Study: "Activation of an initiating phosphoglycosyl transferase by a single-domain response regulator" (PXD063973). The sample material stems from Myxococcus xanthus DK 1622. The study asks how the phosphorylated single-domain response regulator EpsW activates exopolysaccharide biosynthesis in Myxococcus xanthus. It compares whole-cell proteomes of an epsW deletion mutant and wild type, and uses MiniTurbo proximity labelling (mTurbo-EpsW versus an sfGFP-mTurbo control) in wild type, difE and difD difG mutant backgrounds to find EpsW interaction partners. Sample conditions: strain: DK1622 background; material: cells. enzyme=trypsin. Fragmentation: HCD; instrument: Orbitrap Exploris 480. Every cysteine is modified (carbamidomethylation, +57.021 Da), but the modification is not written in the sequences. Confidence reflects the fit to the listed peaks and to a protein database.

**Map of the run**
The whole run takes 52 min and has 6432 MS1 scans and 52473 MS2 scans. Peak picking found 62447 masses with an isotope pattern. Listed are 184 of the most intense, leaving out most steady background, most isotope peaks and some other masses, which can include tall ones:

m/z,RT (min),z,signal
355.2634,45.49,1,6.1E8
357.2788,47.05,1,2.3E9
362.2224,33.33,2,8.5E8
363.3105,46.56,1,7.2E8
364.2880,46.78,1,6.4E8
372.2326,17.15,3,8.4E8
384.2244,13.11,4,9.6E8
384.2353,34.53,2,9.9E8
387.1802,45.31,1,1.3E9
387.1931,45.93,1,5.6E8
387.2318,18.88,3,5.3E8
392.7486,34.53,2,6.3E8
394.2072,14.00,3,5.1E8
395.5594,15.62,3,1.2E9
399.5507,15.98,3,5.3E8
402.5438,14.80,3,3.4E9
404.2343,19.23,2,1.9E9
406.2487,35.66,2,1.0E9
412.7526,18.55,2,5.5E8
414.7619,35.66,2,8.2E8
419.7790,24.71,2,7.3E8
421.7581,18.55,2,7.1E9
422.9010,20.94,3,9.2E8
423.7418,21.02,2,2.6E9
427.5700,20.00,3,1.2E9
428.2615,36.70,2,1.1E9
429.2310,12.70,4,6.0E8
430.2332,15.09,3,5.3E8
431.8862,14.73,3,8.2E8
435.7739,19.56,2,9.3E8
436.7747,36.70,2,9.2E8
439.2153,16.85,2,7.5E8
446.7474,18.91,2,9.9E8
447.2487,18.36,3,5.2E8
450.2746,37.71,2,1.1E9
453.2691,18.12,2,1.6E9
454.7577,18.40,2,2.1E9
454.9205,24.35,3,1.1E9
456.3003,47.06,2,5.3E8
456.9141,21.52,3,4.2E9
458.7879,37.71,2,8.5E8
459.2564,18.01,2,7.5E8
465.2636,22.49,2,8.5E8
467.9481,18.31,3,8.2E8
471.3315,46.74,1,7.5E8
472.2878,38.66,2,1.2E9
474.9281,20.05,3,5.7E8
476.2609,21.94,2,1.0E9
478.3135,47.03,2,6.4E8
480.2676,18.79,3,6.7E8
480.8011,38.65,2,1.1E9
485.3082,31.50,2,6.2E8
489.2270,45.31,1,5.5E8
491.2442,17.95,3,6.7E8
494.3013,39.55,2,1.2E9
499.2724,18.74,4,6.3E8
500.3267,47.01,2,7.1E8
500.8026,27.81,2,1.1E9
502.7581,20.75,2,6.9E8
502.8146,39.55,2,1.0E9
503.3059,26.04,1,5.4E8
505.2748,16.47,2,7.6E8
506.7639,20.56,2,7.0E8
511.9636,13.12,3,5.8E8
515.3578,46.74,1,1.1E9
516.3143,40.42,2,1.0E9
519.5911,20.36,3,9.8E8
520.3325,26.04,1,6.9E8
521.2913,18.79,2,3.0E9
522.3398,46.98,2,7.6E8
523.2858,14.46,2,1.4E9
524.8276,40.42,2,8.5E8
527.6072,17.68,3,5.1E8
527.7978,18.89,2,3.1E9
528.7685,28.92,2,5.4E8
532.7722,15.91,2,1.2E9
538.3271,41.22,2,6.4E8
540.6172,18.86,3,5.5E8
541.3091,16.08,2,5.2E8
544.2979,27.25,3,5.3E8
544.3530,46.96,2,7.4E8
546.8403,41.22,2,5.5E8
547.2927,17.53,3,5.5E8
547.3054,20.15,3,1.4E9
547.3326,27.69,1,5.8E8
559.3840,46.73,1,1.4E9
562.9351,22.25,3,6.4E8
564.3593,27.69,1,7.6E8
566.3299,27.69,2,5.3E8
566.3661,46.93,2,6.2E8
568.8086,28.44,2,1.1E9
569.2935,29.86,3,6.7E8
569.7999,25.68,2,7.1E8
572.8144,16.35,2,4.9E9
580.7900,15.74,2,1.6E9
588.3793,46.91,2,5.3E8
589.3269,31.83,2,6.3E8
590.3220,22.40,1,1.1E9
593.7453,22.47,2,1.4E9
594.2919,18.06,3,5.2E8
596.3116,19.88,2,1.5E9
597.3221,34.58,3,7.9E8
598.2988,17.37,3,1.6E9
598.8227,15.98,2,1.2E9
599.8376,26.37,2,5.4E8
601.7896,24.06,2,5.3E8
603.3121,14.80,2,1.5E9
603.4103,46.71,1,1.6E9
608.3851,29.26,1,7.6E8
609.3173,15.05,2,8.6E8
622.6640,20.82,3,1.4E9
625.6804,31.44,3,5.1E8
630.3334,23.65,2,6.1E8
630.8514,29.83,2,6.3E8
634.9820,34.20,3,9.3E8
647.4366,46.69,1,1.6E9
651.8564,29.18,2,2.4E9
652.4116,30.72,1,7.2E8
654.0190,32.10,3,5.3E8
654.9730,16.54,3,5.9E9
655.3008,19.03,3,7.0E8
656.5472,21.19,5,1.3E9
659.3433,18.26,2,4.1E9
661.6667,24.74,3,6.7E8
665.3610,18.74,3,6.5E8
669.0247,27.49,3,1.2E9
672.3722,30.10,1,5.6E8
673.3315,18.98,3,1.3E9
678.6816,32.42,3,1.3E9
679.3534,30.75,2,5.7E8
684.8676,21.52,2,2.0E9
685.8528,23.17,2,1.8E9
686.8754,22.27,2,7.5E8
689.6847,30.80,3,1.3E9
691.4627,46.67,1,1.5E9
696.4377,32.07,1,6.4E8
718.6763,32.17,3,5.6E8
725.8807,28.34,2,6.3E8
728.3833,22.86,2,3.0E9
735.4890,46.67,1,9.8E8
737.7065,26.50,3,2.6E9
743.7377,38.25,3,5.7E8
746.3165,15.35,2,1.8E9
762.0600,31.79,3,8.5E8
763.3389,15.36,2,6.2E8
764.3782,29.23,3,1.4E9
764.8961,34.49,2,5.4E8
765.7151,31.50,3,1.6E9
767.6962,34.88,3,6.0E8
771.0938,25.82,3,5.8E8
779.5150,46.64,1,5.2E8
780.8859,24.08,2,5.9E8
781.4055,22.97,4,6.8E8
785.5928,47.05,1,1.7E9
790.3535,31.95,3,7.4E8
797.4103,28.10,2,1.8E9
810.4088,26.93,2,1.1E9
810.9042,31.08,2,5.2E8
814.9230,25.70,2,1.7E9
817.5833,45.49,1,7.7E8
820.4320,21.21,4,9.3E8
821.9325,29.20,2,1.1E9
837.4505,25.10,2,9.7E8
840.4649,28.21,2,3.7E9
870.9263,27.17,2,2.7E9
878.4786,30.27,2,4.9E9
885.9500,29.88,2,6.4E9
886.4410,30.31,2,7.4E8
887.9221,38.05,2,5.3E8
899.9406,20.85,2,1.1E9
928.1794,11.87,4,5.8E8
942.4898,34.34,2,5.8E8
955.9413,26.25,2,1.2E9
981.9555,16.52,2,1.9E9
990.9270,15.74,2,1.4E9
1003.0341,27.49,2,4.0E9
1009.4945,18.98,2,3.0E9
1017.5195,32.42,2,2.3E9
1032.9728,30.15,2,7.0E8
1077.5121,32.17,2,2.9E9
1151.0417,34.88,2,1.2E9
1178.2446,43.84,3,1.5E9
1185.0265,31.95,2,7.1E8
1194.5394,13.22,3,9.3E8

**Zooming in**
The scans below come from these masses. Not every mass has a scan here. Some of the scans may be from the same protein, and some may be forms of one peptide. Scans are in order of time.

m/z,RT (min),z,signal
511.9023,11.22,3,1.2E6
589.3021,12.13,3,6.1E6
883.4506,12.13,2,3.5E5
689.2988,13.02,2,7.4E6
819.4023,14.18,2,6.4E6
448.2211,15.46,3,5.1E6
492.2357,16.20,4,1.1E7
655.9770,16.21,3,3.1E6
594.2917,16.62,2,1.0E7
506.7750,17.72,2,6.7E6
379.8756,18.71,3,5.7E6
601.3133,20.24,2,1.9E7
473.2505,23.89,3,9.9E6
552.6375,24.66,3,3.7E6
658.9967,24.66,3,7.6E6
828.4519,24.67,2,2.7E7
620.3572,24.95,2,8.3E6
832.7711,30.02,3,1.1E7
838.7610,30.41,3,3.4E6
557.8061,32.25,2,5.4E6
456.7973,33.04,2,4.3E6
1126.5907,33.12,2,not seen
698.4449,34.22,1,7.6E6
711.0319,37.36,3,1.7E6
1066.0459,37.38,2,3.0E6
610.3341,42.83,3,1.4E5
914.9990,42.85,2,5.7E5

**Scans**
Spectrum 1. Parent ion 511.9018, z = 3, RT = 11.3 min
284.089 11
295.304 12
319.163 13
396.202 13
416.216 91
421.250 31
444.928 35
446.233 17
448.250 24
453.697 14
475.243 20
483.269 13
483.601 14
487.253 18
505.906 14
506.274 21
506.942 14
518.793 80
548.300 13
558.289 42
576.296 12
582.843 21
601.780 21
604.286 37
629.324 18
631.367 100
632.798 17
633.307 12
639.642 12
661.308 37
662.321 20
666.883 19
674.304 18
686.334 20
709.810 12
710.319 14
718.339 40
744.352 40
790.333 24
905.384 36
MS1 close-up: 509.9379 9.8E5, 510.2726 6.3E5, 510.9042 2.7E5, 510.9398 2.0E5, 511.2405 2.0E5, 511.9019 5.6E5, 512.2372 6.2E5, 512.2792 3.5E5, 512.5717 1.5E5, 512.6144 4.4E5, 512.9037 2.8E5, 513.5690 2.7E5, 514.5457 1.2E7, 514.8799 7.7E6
Annotation: y3 +GDK at 319.163, y4 +P at 416.216, y5 +A at 487.253, y6 +A at 558.289, y7 +A at 629.324, y8 +D at 744.352, b5 at 475.243, b6 +E at 604.286, b7 +G at 661.308, b9 +ED at 905.384, prec-H2O+++ at 505.906
Leading candidate: RGFGGEGEDAAAPGDK
P(correct): 99%
Other contenders: none found

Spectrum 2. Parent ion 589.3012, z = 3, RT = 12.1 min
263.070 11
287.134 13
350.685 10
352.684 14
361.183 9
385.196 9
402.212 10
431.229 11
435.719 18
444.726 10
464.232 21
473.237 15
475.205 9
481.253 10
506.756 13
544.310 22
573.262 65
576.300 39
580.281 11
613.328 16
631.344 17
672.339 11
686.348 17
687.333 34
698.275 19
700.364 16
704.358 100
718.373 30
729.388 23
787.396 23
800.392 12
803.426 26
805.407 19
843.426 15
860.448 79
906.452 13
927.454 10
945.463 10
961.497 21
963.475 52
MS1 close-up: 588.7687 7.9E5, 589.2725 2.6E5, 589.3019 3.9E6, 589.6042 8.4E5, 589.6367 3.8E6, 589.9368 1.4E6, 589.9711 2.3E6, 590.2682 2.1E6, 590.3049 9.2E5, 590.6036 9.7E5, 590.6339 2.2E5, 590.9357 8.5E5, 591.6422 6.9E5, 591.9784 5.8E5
Annotation: y5 at 576.300, y6 +Q at 704.358, y6++ at 352.684, y7 +V at 803.426, y7++ at 402.212, y8 +G at 860.448, y9 +T at 961.497, y9++ at 481.253, b5 at 431.229, b6 +L at 544.310, b7 +S at 631.344, b8 +S at 718.373, b9 +S at 805.407, b10 +T at 906.452, b11 +G at 963.475, y6-H2O at 686.348, y6-NH3 at 687.333, y8-NH3 at 843.426, b7-H2O at 613.328, b8-H2O at 700.364, b8-H2O++ at 350.685, b9-H2O at 787.396, b10-H2O++ at 444.726, b11-H2O at 945.463, b11-H2O++ at 473.237
Leading candidate: KGSGTLSSSTGVQNDVTK
P(correct): 99%
Other contenders: none found

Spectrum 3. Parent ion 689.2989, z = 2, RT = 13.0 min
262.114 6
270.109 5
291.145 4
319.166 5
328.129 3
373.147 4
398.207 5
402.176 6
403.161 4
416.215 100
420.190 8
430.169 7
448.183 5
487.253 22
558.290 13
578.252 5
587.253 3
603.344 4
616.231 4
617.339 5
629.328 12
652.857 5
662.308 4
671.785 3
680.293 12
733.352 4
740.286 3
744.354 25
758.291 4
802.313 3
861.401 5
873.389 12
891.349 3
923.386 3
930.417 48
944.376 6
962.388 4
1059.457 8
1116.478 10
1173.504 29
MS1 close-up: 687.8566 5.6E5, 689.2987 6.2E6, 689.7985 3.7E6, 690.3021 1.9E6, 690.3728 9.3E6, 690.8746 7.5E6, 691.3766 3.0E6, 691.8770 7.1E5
Relative to scan 1, the neutral mass is about 156.10 Da lighter. Recurring here: that scan's y4, y5, y6, y7 and y8. Moved by the same mass: that scan's b6 to 448.183 (b5 here).
Annotation: y4 at 416.215, y5 +A at 487.253, y6 +A at 558.290, y7 +A at 629.328, y8 +D at 744.354, y9 +E at 873.389, y10 +G at 930.417, y13 +GGE at 1173.504, y13++ at 587.253, b5 at 448.183, b10 at 891.349, b11 +A at 962.388, y4-H2O at 398.207, y13-H2O++ at 578.252, b5-H2O at 430.169, b7-H2O at 616.231, b11-H2O at 944.376, a5 at 420.190, prec-H2O++ at 680.293, int PGD at 270.109
Leading candidate: GFGGEGEDAAAPGDK
P(correct): 99%
Other contenders: none found

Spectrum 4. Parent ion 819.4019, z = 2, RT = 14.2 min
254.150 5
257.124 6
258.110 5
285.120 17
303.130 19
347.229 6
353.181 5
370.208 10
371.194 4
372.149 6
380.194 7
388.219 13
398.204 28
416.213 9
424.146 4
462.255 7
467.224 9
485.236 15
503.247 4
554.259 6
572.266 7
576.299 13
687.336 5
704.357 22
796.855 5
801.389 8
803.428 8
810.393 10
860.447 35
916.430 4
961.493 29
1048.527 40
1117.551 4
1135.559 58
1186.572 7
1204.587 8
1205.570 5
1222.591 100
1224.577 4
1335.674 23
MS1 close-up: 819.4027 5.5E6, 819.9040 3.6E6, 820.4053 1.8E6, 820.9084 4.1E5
Compared with scan 2, the neutral mass is about 128.09 Da lighter. The peaks in common include scan 2's y5, y6, y7, y8 and y9. Moved by the same mass: that scan's b5 to 303.130 (b4 here), b6 to 416.213 (b5 here), b7 to 503.247 (b6 here).
Annotation: y3 +VTK at 347.229, y4 +D at 462.255, y5 +N at 576.299, y6 +Q at 704.357, y7 +V at 803.428, y8 +G at 860.447, y9 +T at 961.493, y10 +S at 1048.527, y11 +S at 1135.559, y12 +S at 1222.591, y13 +L at 1335.674, b4 at 303.130, b5 +L at 416.213, b6 +S at 503.247, y6-NH3 at 687.336, y11-H2O at 1117.551, y12-H2O at 1204.587, y12-NH3 at 1205.570, b4-H2O at 285.120, b5-H2O at 398.204, b6-H2O at 485.236, b7-H2O at 572.266, b11-H2O at 916.430, a5 at 388.219, prec-H2O++ at 810.393
Leading candidate: GSGTLSSSTGVQNDVTK
P(correct): 99%
Other contenders: none found

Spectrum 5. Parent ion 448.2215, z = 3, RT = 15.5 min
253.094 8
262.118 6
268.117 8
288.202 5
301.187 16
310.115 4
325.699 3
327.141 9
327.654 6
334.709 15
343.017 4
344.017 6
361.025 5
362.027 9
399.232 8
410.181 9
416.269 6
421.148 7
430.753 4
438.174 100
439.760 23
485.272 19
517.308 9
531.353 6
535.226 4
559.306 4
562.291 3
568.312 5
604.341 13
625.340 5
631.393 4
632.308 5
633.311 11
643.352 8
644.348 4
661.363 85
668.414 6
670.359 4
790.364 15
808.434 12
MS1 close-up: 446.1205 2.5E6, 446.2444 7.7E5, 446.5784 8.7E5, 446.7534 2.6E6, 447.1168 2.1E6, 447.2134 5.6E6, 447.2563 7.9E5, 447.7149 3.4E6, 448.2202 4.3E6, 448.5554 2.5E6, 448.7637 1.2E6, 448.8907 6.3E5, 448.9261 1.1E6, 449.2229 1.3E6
Annotation: y2 +LR at 288.202, y4 +TQ at 517.308, y5 +S at 604.341, y6 +G at 661.363, y7 +F at 808.434, b2 +HD at 253.094, b3 +G at 310.115, b4 +Q at 438.174, b5 +P at 535.226, b5++ at 268.117, y3-NH3 at 399.232, y6-H2O at 643.352, b4-NH3 at 421.148, a4 at 410.181
Leading candidate: HDGQPFGSTQLR
P(correct): 99%
Other contenders: none found

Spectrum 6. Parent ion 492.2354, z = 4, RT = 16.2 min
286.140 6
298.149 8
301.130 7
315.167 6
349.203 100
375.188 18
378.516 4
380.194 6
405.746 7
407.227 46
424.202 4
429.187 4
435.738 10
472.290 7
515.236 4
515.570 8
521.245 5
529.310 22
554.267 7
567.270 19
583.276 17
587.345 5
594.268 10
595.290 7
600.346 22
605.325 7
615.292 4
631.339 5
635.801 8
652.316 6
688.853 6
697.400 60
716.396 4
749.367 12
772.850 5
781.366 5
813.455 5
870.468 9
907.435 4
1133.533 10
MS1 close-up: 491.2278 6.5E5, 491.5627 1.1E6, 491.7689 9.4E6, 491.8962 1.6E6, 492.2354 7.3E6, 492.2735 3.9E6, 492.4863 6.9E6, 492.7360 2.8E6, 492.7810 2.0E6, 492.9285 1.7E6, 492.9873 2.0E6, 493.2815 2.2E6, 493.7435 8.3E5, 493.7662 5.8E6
Annotation: y5 at 595.290, y5++ at 298.149, y6 +G at 652.316, y7 +P at 749.367, y7++ at 375.188, y9 +AS at 907.435, y11 +PE at 1133.533, y11++ at 567.270, y11+++ at 378.516, y12++ +H at 635.801, y12+++ at 424.202, y14++ +QY at 781.366, y14+++ at 521.245, y15+++ +V at 554.267, y16+++ +S at 583.276, y14-NH3++ at 772.850, int SVQ at 315.167, int QYH at 429.187
Leading candidate: AFSVQYHPEASPGPHDAR
P(correct): 99%
Other contenders: none found
Probable second peptide in the scan: GDLPAGPVTR, charge 2, m/z 491.77; its peaks: b3 at 286.140, y4 at 472.290, y5 at 529.310, y6 at 600.346, y7 at 697.400

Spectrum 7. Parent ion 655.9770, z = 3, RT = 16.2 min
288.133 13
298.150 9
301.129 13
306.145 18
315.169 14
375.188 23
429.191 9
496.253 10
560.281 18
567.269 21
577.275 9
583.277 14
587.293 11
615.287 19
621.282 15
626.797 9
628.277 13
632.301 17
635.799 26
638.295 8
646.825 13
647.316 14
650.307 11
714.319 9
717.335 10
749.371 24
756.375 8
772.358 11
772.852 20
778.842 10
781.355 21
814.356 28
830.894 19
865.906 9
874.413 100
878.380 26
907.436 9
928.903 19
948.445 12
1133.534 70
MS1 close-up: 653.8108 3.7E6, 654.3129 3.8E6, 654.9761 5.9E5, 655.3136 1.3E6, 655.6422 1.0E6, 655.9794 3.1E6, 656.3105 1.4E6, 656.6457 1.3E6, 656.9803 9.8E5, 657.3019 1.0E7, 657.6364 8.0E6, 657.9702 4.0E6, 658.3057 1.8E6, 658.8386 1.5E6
The same neutral mass as scan 6, in a different charge state and at about the same time. Recurring here: that scan's y7, y7++, y9, y11, y11++, y12++, y14++ and y16+++.
Annotation: y5++ at 298.150, y7 +PG at 749.371, y7++ at 375.188, y9 +AS at 907.436, y11 +PE at 1133.534, y11++ at 567.269, y12++ +H at 635.799, y13++ +Y at 717.335, y14++ +Q at 781.355, y15++ +V at 830.894, y16++ +S at 874.413, y16+++ at 583.277, y17+++ +F at 632.301, b3 +AFS at 306.145, y12-H2O++ at 626.797, y14-H2O++ at 772.358, y14-NH3++ at 772.852, y16-NH3++ at 865.906, b3-H2O at 288.133, prec-NH3+++ at 650.307, int YH at 301.129, int SVQ at 315.169, int QYH at 429.191
Leading candidate: AFSVQYHPEASPGPHDAR
P(correct): 99%
Other contenders: none found

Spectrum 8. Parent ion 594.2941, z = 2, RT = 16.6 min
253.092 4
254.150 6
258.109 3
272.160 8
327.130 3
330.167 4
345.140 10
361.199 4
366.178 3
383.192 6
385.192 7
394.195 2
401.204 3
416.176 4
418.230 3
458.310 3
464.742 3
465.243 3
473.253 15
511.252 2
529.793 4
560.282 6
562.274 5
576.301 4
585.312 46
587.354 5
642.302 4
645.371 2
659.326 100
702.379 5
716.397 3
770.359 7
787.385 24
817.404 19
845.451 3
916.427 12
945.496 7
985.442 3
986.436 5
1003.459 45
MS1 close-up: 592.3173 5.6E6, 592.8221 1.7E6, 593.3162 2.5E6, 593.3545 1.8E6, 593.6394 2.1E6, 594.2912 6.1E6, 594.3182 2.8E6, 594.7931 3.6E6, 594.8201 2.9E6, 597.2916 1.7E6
Annotation: y2 +WR at 361.199, y4 +SN at 562.274, y5 +P at 659.326, y5++ at 330.167, y6 +Q at 787.385, y6++ at 394.195, y7 +E at 916.427, y8 +S at 1003.459, b3 +ALS at 272.160, b4 +E at 401.204, y5-NH3 at 642.302, y6-NH3 at 770.359, y6-H2O++ at 385.192, y8-H2O at 985.442, y8-NH3 at 986.436, b3-H2O at 254.150, b4-H2O at 383.192, b5-H2O at 511.252, int EQ at 258.109, int SEQ-H2O at 327.130, int SEQ at 345.140
Leading candidate: ALSEQPSNWR
P(correct): 99%
Other contenders: none found
Probable second peptide in the scan: ELKDDEGILR, charge 2, m/z 594.32; its peaks: y4 at 458.310, y5 at 587.354, y6 at 702.379, y7 at 817.404, y8 at 945.496

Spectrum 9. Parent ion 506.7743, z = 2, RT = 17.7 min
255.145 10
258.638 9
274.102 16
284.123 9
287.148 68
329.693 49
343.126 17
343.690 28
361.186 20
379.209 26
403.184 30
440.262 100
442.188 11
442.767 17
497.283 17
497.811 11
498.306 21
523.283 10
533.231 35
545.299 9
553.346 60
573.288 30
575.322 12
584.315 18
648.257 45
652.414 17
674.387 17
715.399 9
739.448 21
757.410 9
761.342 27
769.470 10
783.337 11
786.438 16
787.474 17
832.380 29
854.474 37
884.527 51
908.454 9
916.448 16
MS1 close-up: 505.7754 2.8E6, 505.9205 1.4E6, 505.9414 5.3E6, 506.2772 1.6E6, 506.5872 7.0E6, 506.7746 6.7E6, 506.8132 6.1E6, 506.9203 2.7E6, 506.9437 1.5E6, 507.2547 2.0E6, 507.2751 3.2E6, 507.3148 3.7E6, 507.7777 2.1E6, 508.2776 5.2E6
Annotation: y4 at 440.262, y5 +L at 553.346, y6 +V at 652.414, y7 +S at 739.448, y8 +D at 854.474, b3 +SAD at 274.102, b6 +SVL at 573.288, y2-NH3 at 255.145, b4-H2O at 343.126
Leading candidate: SADSVLPAPR
P(correct): 99%
Other contenders: none found
Probable second peptide in the scan: HGAHLGIALDGDADR, charge 3, m/z 506.58; its peaks: y3 at 361.186, b4 at 403.184, y5 at 533.231, y6 at 648.257, b8 at 757.410, y7 at 761.342, y8 at 832.380

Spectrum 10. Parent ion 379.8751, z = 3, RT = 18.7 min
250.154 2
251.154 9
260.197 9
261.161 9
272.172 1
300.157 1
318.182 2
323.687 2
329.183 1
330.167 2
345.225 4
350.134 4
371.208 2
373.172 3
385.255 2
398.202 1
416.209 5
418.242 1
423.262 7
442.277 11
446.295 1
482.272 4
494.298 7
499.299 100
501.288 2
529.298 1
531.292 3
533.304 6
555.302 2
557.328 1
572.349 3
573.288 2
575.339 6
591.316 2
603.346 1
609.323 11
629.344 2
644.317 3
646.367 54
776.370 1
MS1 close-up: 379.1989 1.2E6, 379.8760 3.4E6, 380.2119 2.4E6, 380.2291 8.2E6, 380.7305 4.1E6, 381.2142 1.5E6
Annotation: y2 +LK at 260.197, y3 +Y at 423.262, y4 +A at 494.298, y5 +D at 609.323, b3 +AKE at 329.183, b4 +S at 416.209, b5 +L at 529.298, b6 +D at 644.317, y5-H2O at 591.316, b4-H2O at 398.202
Leading candidate: AKESLDAYLK
P(correct): 99%
Other contenders: none found
Probable second peptide in the scan: IFGPVAR, charge 2, m/z 380.23; its peaks: b2 at 261.161, b3 at 318.182, y3 at 345.225, y4 at 442.277, y5 at 499.299, y6 at 646.367

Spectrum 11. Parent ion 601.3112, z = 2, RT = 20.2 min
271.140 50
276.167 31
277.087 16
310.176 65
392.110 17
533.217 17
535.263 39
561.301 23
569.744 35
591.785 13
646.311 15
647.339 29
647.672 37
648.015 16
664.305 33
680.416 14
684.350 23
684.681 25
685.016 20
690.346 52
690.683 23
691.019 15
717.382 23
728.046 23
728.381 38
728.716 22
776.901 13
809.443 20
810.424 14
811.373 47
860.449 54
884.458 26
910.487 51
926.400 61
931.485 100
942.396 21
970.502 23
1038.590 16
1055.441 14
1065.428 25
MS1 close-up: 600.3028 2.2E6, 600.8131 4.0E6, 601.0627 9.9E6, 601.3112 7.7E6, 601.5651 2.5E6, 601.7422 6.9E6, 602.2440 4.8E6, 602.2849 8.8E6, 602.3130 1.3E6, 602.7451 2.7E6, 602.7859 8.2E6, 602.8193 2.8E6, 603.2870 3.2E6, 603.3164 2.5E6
Annotation: y2 +TR at 276.167, y5 +GID at 561.301, y6 +E at 690.346, y8 +GI at 860.449, y9 +A at 931.485, b3 +NGV at 271.140
Leading candidate: NGVAGIEGIDTR
P(correct): 90%
Other contenders: none found
Probable second peptide in the scan: M(+15.99)EDFESSWR, charge 2, m/z 601.74; its peaks: b2 at 277.087, b3 at 392.110, y4 at 535.263, y5 at 664.305, y6 at 811.373, y7 at 926.400, y8 at 1055.441

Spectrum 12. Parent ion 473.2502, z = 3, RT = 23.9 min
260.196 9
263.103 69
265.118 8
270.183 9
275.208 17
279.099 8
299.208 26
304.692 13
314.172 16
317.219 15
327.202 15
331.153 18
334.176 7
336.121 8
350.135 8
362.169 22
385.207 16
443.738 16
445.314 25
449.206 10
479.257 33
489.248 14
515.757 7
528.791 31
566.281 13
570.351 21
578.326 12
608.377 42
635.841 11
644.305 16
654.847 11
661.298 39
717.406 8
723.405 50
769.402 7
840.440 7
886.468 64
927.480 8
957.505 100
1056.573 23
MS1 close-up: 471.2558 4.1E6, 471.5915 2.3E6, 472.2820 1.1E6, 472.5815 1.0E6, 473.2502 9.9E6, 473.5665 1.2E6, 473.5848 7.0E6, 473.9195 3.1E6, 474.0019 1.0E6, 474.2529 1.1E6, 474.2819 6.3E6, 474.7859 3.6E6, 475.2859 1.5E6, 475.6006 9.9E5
Annotation: y2 +KK at 275.208, y4 +GL at 445.314, y5 +Y at 608.377, y5++ at 304.692, y6 +D at 723.405, y7 +Y at 886.468, y7++ at 443.738, y8 +A at 957.505, y8++ at 479.257, y9 +V at 1056.573, y9++ at 528.791, y10++ +V at 578.326, y11++ +D at 635.841, b2 +FD at 263.103, b3 +V at 362.169, a3 at 334.176, int VVA at 270.183, int YD at 279.099, int GLK at 299.208, int DVV at 314.172, int DYG at 336.121, int AYD at 350.135, int DVVA at 385.207, int VAYD at 449.206
Leading candidate: FDVVAYDYGLKK
P(correct): 99%
Other contenders: none found

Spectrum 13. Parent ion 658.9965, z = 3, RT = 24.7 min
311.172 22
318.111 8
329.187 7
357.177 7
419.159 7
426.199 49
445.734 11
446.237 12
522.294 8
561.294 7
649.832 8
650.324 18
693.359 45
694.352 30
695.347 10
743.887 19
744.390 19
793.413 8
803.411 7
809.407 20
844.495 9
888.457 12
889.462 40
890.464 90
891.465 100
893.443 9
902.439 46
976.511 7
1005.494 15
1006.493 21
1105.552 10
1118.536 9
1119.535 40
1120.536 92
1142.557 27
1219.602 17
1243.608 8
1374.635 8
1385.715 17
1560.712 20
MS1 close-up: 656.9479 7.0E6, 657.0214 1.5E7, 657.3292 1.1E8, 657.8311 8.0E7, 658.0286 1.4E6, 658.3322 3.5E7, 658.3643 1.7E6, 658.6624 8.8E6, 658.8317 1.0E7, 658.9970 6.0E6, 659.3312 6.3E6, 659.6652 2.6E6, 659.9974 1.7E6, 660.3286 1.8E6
Annotation: y7 at 803.411, y12 at 1385.715, y12++ at 693.359, y13++ +T at 743.887, y14++ +M at 809.407, y16++ +GE at 902.439, b4 at 357.177, y13++ isotope at 744.390
Leading candidate: GLGEMTPDELKETTLDPK via the M+1 peak
P(correct): 90%
Other contenders: none found

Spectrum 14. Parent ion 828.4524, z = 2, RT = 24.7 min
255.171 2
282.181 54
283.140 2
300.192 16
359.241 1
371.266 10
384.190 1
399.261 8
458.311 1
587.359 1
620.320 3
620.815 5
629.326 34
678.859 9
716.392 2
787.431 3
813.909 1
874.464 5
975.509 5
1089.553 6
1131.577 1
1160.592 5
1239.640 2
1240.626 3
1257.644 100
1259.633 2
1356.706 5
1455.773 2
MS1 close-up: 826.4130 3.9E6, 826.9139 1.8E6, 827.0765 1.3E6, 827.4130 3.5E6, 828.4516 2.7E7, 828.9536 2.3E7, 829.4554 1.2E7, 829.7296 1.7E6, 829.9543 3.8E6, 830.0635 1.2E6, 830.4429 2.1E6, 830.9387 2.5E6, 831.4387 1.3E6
Annotation: y3 +LAR at 359.241, y4 +V at 458.311, y6 +EE at 716.392, y7 +A at 787.431, y8 +S at 874.464, y9 +T at 975.509, y10 +N at 1089.553, y11 +A at 1160.592, y12 +P at 1257.644, y12++ at 629.326, y13 +V at 1356.706, y13++ at 678.859, y14 +V at 1455.773, b3 +VTV at 300.192, b4 +V at 399.261, y12-H2O at 1239.640, y12-NH3 at 1240.626, y12-H2O++ at 620.320, y12-NH3++ at 620.815, b3-H2O at 282.181, a4 at 371.266, int PAN at 283.140, int PANT at 384.190
Leading candidate: VTVVPANTSAEEVLAR
P(correct): 99%
Other contenders: none found

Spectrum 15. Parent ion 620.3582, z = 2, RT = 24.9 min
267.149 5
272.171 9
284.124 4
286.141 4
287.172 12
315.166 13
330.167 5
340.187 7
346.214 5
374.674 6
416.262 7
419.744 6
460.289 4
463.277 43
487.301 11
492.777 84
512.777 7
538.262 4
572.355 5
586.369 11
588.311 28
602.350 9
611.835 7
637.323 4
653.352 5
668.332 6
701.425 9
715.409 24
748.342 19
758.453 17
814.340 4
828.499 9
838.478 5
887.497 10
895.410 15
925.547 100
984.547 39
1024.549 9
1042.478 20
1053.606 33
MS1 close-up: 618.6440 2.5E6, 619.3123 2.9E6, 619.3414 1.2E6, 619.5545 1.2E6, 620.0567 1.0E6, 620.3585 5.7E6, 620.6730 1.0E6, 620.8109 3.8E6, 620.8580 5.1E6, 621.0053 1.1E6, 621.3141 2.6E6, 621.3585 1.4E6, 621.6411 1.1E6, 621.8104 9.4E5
Annotation: y4 at 460.289, y6 +LQ at 701.425, y7 +G at 758.453, y8 +E at 887.497, y9 +P at 984.547, y9++ at 492.777, int PEG at 284.124
Leading candidate: VGVPEGLQATLR
P(correct): 90%
Other contenders: none found

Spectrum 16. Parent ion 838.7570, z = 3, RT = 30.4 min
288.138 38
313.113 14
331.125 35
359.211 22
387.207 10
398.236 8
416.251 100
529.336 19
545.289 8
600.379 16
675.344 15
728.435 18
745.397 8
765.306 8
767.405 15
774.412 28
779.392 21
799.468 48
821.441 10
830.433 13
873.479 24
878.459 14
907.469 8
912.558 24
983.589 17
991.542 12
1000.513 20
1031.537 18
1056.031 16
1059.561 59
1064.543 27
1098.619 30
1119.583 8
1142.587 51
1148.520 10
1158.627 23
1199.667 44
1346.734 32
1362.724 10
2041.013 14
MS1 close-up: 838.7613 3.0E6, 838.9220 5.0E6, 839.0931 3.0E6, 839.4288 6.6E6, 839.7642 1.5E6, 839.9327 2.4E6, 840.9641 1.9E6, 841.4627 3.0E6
Annotation: y5 at 545.289, y7 +SF at 779.392, y8 +V at 878.459, y9 +L at 991.542, y10 +Q at 1119.583, y16++ at 821.441, y18++ +TA at 907.469, y20++ +DA at 1000.513, y21++ +Q at 1064.543, y23++ +GV at 1142.587, b3 +MVG at 288.138, b4 +V at 387.207, y6-NH3 at 675.344, y21-NH3++ at 1056.031, a4 at 359.211
Leading candidate: MVGVQDATASHGAGLQLVSFSVDPK
P(correct): 90%
Other contenders: none found
Probable second peptide in the scan: NSEFTDALAQALPTAK, charge 2, m/z 838.92; its peaks: b3 at 331.125, y4 at 416.251, y5 at 529.336, y7 at 728.435, b7 at 765.306, y8 at 799.468, y10 at 983.589, y11 at 1098.619, b11 at 1148.520, y12 at 1199.667, y13 at 1346.734

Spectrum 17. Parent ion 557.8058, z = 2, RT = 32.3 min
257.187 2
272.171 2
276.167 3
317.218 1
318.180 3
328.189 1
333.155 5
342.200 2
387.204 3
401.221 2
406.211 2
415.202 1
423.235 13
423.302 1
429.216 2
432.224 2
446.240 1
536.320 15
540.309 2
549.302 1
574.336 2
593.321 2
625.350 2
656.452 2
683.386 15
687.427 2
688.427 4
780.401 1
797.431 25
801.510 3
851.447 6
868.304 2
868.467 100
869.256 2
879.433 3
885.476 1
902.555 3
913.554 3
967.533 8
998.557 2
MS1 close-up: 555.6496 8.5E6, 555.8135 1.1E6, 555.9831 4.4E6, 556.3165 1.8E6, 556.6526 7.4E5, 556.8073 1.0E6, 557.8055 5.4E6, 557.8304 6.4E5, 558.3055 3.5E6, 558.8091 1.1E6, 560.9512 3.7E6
Annotation: y2 +TR at 276.167, y3 +F at 423.235, y4 +I at 536.320, y5 +F at 683.386, y5++ at 342.200, y6 +N at 797.431, y7 +A at 868.467, y8 +V at 967.533, b3 +FVA at 318.180, b4 +N at 432.224, y3-NH3 at 406.211, y6-NH3 at 780.401, y7-NH3 at 851.447, b4-NH3 at 415.202, int ANF at 333.155, int ANFI at 446.240
Leading candidate: FVANFIFTR
P(correct): 99%
Other contenders: none found

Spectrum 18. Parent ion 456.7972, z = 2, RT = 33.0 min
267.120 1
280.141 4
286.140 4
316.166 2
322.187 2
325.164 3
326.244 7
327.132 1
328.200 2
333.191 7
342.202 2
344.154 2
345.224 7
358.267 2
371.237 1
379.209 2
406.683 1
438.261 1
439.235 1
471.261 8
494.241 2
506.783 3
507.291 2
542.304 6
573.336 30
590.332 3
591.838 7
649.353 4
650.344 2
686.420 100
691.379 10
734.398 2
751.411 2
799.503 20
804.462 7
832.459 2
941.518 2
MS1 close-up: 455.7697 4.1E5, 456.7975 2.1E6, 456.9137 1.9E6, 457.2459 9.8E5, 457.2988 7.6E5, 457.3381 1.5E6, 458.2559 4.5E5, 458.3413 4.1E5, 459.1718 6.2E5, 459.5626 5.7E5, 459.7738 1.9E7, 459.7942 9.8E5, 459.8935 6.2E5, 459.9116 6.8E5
Annotation: y3 +GLR at 345.224, y5 +DL at 573.336, y6 +L at 686.420, y7 +L at 799.503, y3-NH3 at 328.200, int LLD at 342.202
Leading candidate: LLLDLGLR
P(correct): 85%
Other contenders: something else 15%
Probable second peptide in the scan: ADVAAHITGTVWK, charge 3, m/z 456.91; its peaks: b3 at 286.140, y2 at 333.191, y5 at 590.332, y6 at 691.379, y7 at 804.462, y8 at 941.518

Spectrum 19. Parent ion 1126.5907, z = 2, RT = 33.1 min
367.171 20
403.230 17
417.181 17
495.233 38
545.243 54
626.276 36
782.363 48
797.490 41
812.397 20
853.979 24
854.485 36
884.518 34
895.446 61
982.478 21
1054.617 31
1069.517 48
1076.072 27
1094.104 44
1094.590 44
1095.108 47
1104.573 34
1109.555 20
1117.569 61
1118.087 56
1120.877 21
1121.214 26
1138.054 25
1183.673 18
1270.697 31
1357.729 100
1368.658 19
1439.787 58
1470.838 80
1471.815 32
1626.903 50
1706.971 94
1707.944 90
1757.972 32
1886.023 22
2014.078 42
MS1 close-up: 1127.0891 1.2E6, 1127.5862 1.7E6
Annotation: y3 +VER at 403.230, y7 at 797.490, y8 +S at 884.518, y10 +GL at 1054.617, y11 +E at 1183.673, y12 +S at 1270.697, y13 +S at 1357.729, y14 +I at 1470.838, y16 +GV at 1626.903, y17 +M at 1757.972, y18 +Q at 1886.023, y20 +GA at 2014.078, y21++ +H at 1076.072, b4 at 367.171, b5 +Q at 495.233, b6 +M at 626.276, b8 +GV at 782.363, b9 +I at 895.446, b10 +S at 982.478, b11 +S at 1069.517, b14 +EGL at 1368.658, prec-H2O++ at 1117.569, prec-NH3++ at 1118.087
Leading candidate: THGAQMGVISSEGLSPLALVER
P(correct): 99%
Other contenders: none found

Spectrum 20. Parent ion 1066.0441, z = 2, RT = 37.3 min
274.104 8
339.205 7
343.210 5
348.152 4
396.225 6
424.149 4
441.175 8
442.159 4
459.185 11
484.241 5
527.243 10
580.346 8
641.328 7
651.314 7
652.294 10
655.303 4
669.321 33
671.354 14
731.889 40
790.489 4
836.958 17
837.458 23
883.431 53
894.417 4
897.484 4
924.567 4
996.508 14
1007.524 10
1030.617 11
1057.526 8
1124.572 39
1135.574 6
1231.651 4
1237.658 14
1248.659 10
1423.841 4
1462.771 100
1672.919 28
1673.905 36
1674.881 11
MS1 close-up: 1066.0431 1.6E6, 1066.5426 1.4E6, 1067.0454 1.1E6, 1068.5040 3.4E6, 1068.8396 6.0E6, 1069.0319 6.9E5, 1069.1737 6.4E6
Annotation: y5 at 671.354, y7 +PD at 883.431, y8 +L at 996.508, y10 +GA at 1124.572, y11 +L at 1237.658, y13 +PQ at 1462.771, y13++ at 731.889, y15 +PL at 1672.919, y15++ at 836.958, b5 at 459.185, b7 +PL at 669.321, b10 +PQL at 1007.524, b12 +GA at 1135.574, b13 +L at 1248.659, b5-H2O at 441.175, b5-NH3 at 442.159, b7-H2O at 651.314, b7-NH3 at 652.294, a7 at 641.328, prec-NH3++ at 1057.526, int SGE at 274.104, int LPQ at 339.205, int PQLG at 396.225, int PQLGAL at 580.346, y15++ isotope at 837.458
Leading candidate: GQSGEPLPQLGALPDFTFTR
P(correct): 90%
Other contenders: none found

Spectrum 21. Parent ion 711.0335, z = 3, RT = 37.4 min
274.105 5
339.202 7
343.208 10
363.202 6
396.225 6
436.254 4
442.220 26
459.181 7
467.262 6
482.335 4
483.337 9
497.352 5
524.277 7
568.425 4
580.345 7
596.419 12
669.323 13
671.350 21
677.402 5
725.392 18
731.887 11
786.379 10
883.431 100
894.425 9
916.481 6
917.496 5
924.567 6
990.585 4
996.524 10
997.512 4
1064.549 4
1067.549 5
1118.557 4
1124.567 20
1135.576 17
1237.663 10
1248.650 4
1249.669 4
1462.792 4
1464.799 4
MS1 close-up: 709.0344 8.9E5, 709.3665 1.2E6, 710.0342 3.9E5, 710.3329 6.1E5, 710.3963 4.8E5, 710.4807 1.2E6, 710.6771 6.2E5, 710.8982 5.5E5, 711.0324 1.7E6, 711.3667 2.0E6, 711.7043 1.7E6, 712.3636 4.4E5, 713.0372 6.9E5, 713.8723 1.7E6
The same neutral mass as scan 20, at another charge and at about the same time. Recurring here: that scan's b13, y5, y7, y8, y10, y11, y13 and y13++.
Annotation: y4 at 524.277, y5 +F at 671.350, y6 +D at 786.379, y7 +P at 883.431, y7++ at 442.220, y8 +L at 996.524, y9 +A at 1067.549, y10 +G at 1124.567, y11 +L at 1237.663, y13 +PQ at 1462.792, y13++ at 731.887, b5 at 459.181, b7 +PL at 669.323, b9 +PQ at 894.425, b11 +LG at 1064.549, b12 +A at 1135.576, b13 +L at 1248.650, b12-NH3 at 1118.557, int SGE at 274.105, int LPQ at 339.202, int PQLG at 396.225, int PLPQ at 436.254, int PQLGA at 467.262, int PQLGAL at 580.345
Leading candidate: GQSGEPLPQLGALPDFTFTR
P(correct): 99%
Other contenders: none found

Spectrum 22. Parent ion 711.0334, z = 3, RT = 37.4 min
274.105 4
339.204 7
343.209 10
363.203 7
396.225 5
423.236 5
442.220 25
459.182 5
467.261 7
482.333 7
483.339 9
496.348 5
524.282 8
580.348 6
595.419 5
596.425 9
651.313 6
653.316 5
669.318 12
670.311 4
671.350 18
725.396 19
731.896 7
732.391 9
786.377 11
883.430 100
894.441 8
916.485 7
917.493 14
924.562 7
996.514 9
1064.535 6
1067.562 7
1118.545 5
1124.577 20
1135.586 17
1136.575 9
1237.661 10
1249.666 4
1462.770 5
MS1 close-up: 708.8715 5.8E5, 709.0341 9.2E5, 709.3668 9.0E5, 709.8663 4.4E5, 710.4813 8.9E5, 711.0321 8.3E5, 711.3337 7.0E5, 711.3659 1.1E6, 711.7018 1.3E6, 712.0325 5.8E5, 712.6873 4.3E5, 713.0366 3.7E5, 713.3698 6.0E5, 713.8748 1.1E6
The same precursor as scan 21 and at about the same time. Shared peaks include that scan's y7, y7++, y8, y9, y10, y11, y13 and y13++.
Annotation: y3 +FTR at 423.236, y4 +T at 524.282, y5 +F at 671.350, y6 +D at 786.377, y7 +P at 883.430, y7++ at 442.220, y8 +L at 996.514, y9 +A at 1067.562, y10 +G at 1124.577, y11 +L at 1237.661, y13 +PQ at 1462.770, y13++ at 731.896, b5 at 459.182, b7 +PL at 669.318, b9 +PQ at 894.441, b11 +LG at 1064.535, b12 +A at 1135.586, b7-H2O at 651.313, b12-NH3 at 1118.545, int SGE at 274.105, int LPQ at 339.204, int PQLG at 396.225, int PQLGA at 467.261, int PQLGAL at 580.348
Leading candidate: GQSGEPLPQLGALPDFTFTR
P(correct): 99%
Other contenders: none found

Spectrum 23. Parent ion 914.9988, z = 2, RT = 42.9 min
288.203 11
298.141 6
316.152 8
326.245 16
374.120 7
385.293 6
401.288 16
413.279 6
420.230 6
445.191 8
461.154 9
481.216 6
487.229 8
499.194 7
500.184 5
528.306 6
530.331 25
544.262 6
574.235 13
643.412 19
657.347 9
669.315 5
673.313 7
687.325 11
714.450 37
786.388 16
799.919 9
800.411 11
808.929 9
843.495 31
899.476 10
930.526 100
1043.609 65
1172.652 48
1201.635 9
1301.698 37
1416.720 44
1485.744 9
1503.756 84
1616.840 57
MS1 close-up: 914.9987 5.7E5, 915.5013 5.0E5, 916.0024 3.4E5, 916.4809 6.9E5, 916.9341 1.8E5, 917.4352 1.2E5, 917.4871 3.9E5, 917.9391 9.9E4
Annotation: y2 +LR at 288.203, y3 +L at 401.288, y4 +E at 530.331, y5 +L at 643.412, y6 +A at 714.450, y7 +E at 843.495, y8 +S at 930.526, y9 +L at 1043.609, y10 +E at 1172.652, y11 +E at 1301.698, y12 +D at 1416.720, y13 +S at 1503.756, y14 +L at 1616.840, y14++ at 808.929, b3 +LVL at 326.245, b4 +S at 413.279, b5 +D at 528.306, b6 +E at 657.347, b7 +E at 786.388, b8 +L at 899.476, y13-H2O at 1485.744, y14-H2O++ at 799.919, y14-NH3++ at 800.411, int LSD-H2O at 298.141, int LSD at 316.152, int DEE at 374.120, int LSDE at 445.191, int SDEE at 461.154
Leading candidate: LVLSDEELSEALELLR
P(correct): 99%
Other contenders: none found

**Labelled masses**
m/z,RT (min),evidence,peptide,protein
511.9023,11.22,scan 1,RGFGGEGEDAAAPGDK,tatA
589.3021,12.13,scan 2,KGSGTLSSSTGVQNDVTK,tatA
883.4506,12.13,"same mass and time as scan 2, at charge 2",KGSGTLSSSTGVQNDVTK,tatA
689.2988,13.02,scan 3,GFGGEGEDAAAPGDK,tatA
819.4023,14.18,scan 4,GSGTLSSSTGVQNDVTK,tatA
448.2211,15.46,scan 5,HDGQPFGSTQLR,SCO1/SenC family protein (Q1CVS8)
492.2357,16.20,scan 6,AFSVQYHPEASPGPHDAR,carA
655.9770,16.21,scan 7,AFSVQYHPEASPGPHDAR,carA
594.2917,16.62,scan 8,ALSEQPSNWR,carA
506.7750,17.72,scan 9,SADSVLPAPR,SCO1/SenC family protein (Q1CVS8)
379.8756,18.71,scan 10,AKESLDAYLK,carA
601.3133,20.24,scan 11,NGVAGIEGIDTR,carA
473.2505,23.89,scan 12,FDVVAYDYGLKK,carA
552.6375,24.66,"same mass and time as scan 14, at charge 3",VTVVPANTSAEEVLAR,carA
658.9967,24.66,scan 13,GLGEMTPDELKETTLDPK via the M+1 peak,DNA topoisomerase (ATP-hydrolyzing) (Q1D9H0)
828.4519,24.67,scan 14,VTVVPANTSAEEVLAR,carA
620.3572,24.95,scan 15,VGVPEGLQATLR,SNF2/helicase domain protein (Q1D1H2)
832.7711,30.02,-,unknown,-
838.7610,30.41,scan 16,MVGVQDATASHGAGLQLVSFSVDPK,SCO1/SenC family protein (Q1CVS8)
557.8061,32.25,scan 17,FVANFIFTR,SCO1/SenC family protein (Q1CVS8)
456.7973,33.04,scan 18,LLLDLGLR,SNF2/helicase domain protein (Q1D1H2)
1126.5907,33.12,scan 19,THGAQMGVISSEGLSPLALVER,carA
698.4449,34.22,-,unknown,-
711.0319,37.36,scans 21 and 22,GQSGEPLPQLGALPDFTFTR,SCO1/SenC family protein (Q1CVS8)
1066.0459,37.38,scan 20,GQSGEPLPQLGALPDFTFTR,SCO1/SenC family protein (Q1CVS8)
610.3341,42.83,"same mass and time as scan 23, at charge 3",LVLSDEELSEALELLR,SNF2/helicase domain protein (Q1D1H2)
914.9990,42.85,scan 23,LVLSDEELSEALELLR,SNF2/helicase domain protein (Q1D1H2)

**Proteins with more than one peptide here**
- Scans 1, 2, 3 and 4: 4 peptides of Sec-independent protein translocase protein TatA (tatA, Q1D854). These scans cover residues 51-84 of its 92 residues.
- Scans 5, 9, 16, 17, 20, 21 and 22: 5 peptides of SCO1/SenC family protein (MXAN_7388, Q1CVS8). These scans cover residues 41-50, 81-112, 116-124 and 136-160 of its 259 residues.
- Scans 6, 7, 8, 10, 11, 12, 14 and 19: 7 peptides of Carbamoyl phosphate synthase small chain (carA, Q1D6L7). These scans cover residues 84-103, 105-116, 124-145, 191-202, 215-230 and 345-362 of its 374 residues.
- Scans 15, 18 and 23: 3 peptides of SNF2/helicase domain protein (MXAN_5351, Q1D1H2). These scans cover residues 235-250, 437-444 and 609-620 of its 1083 residues.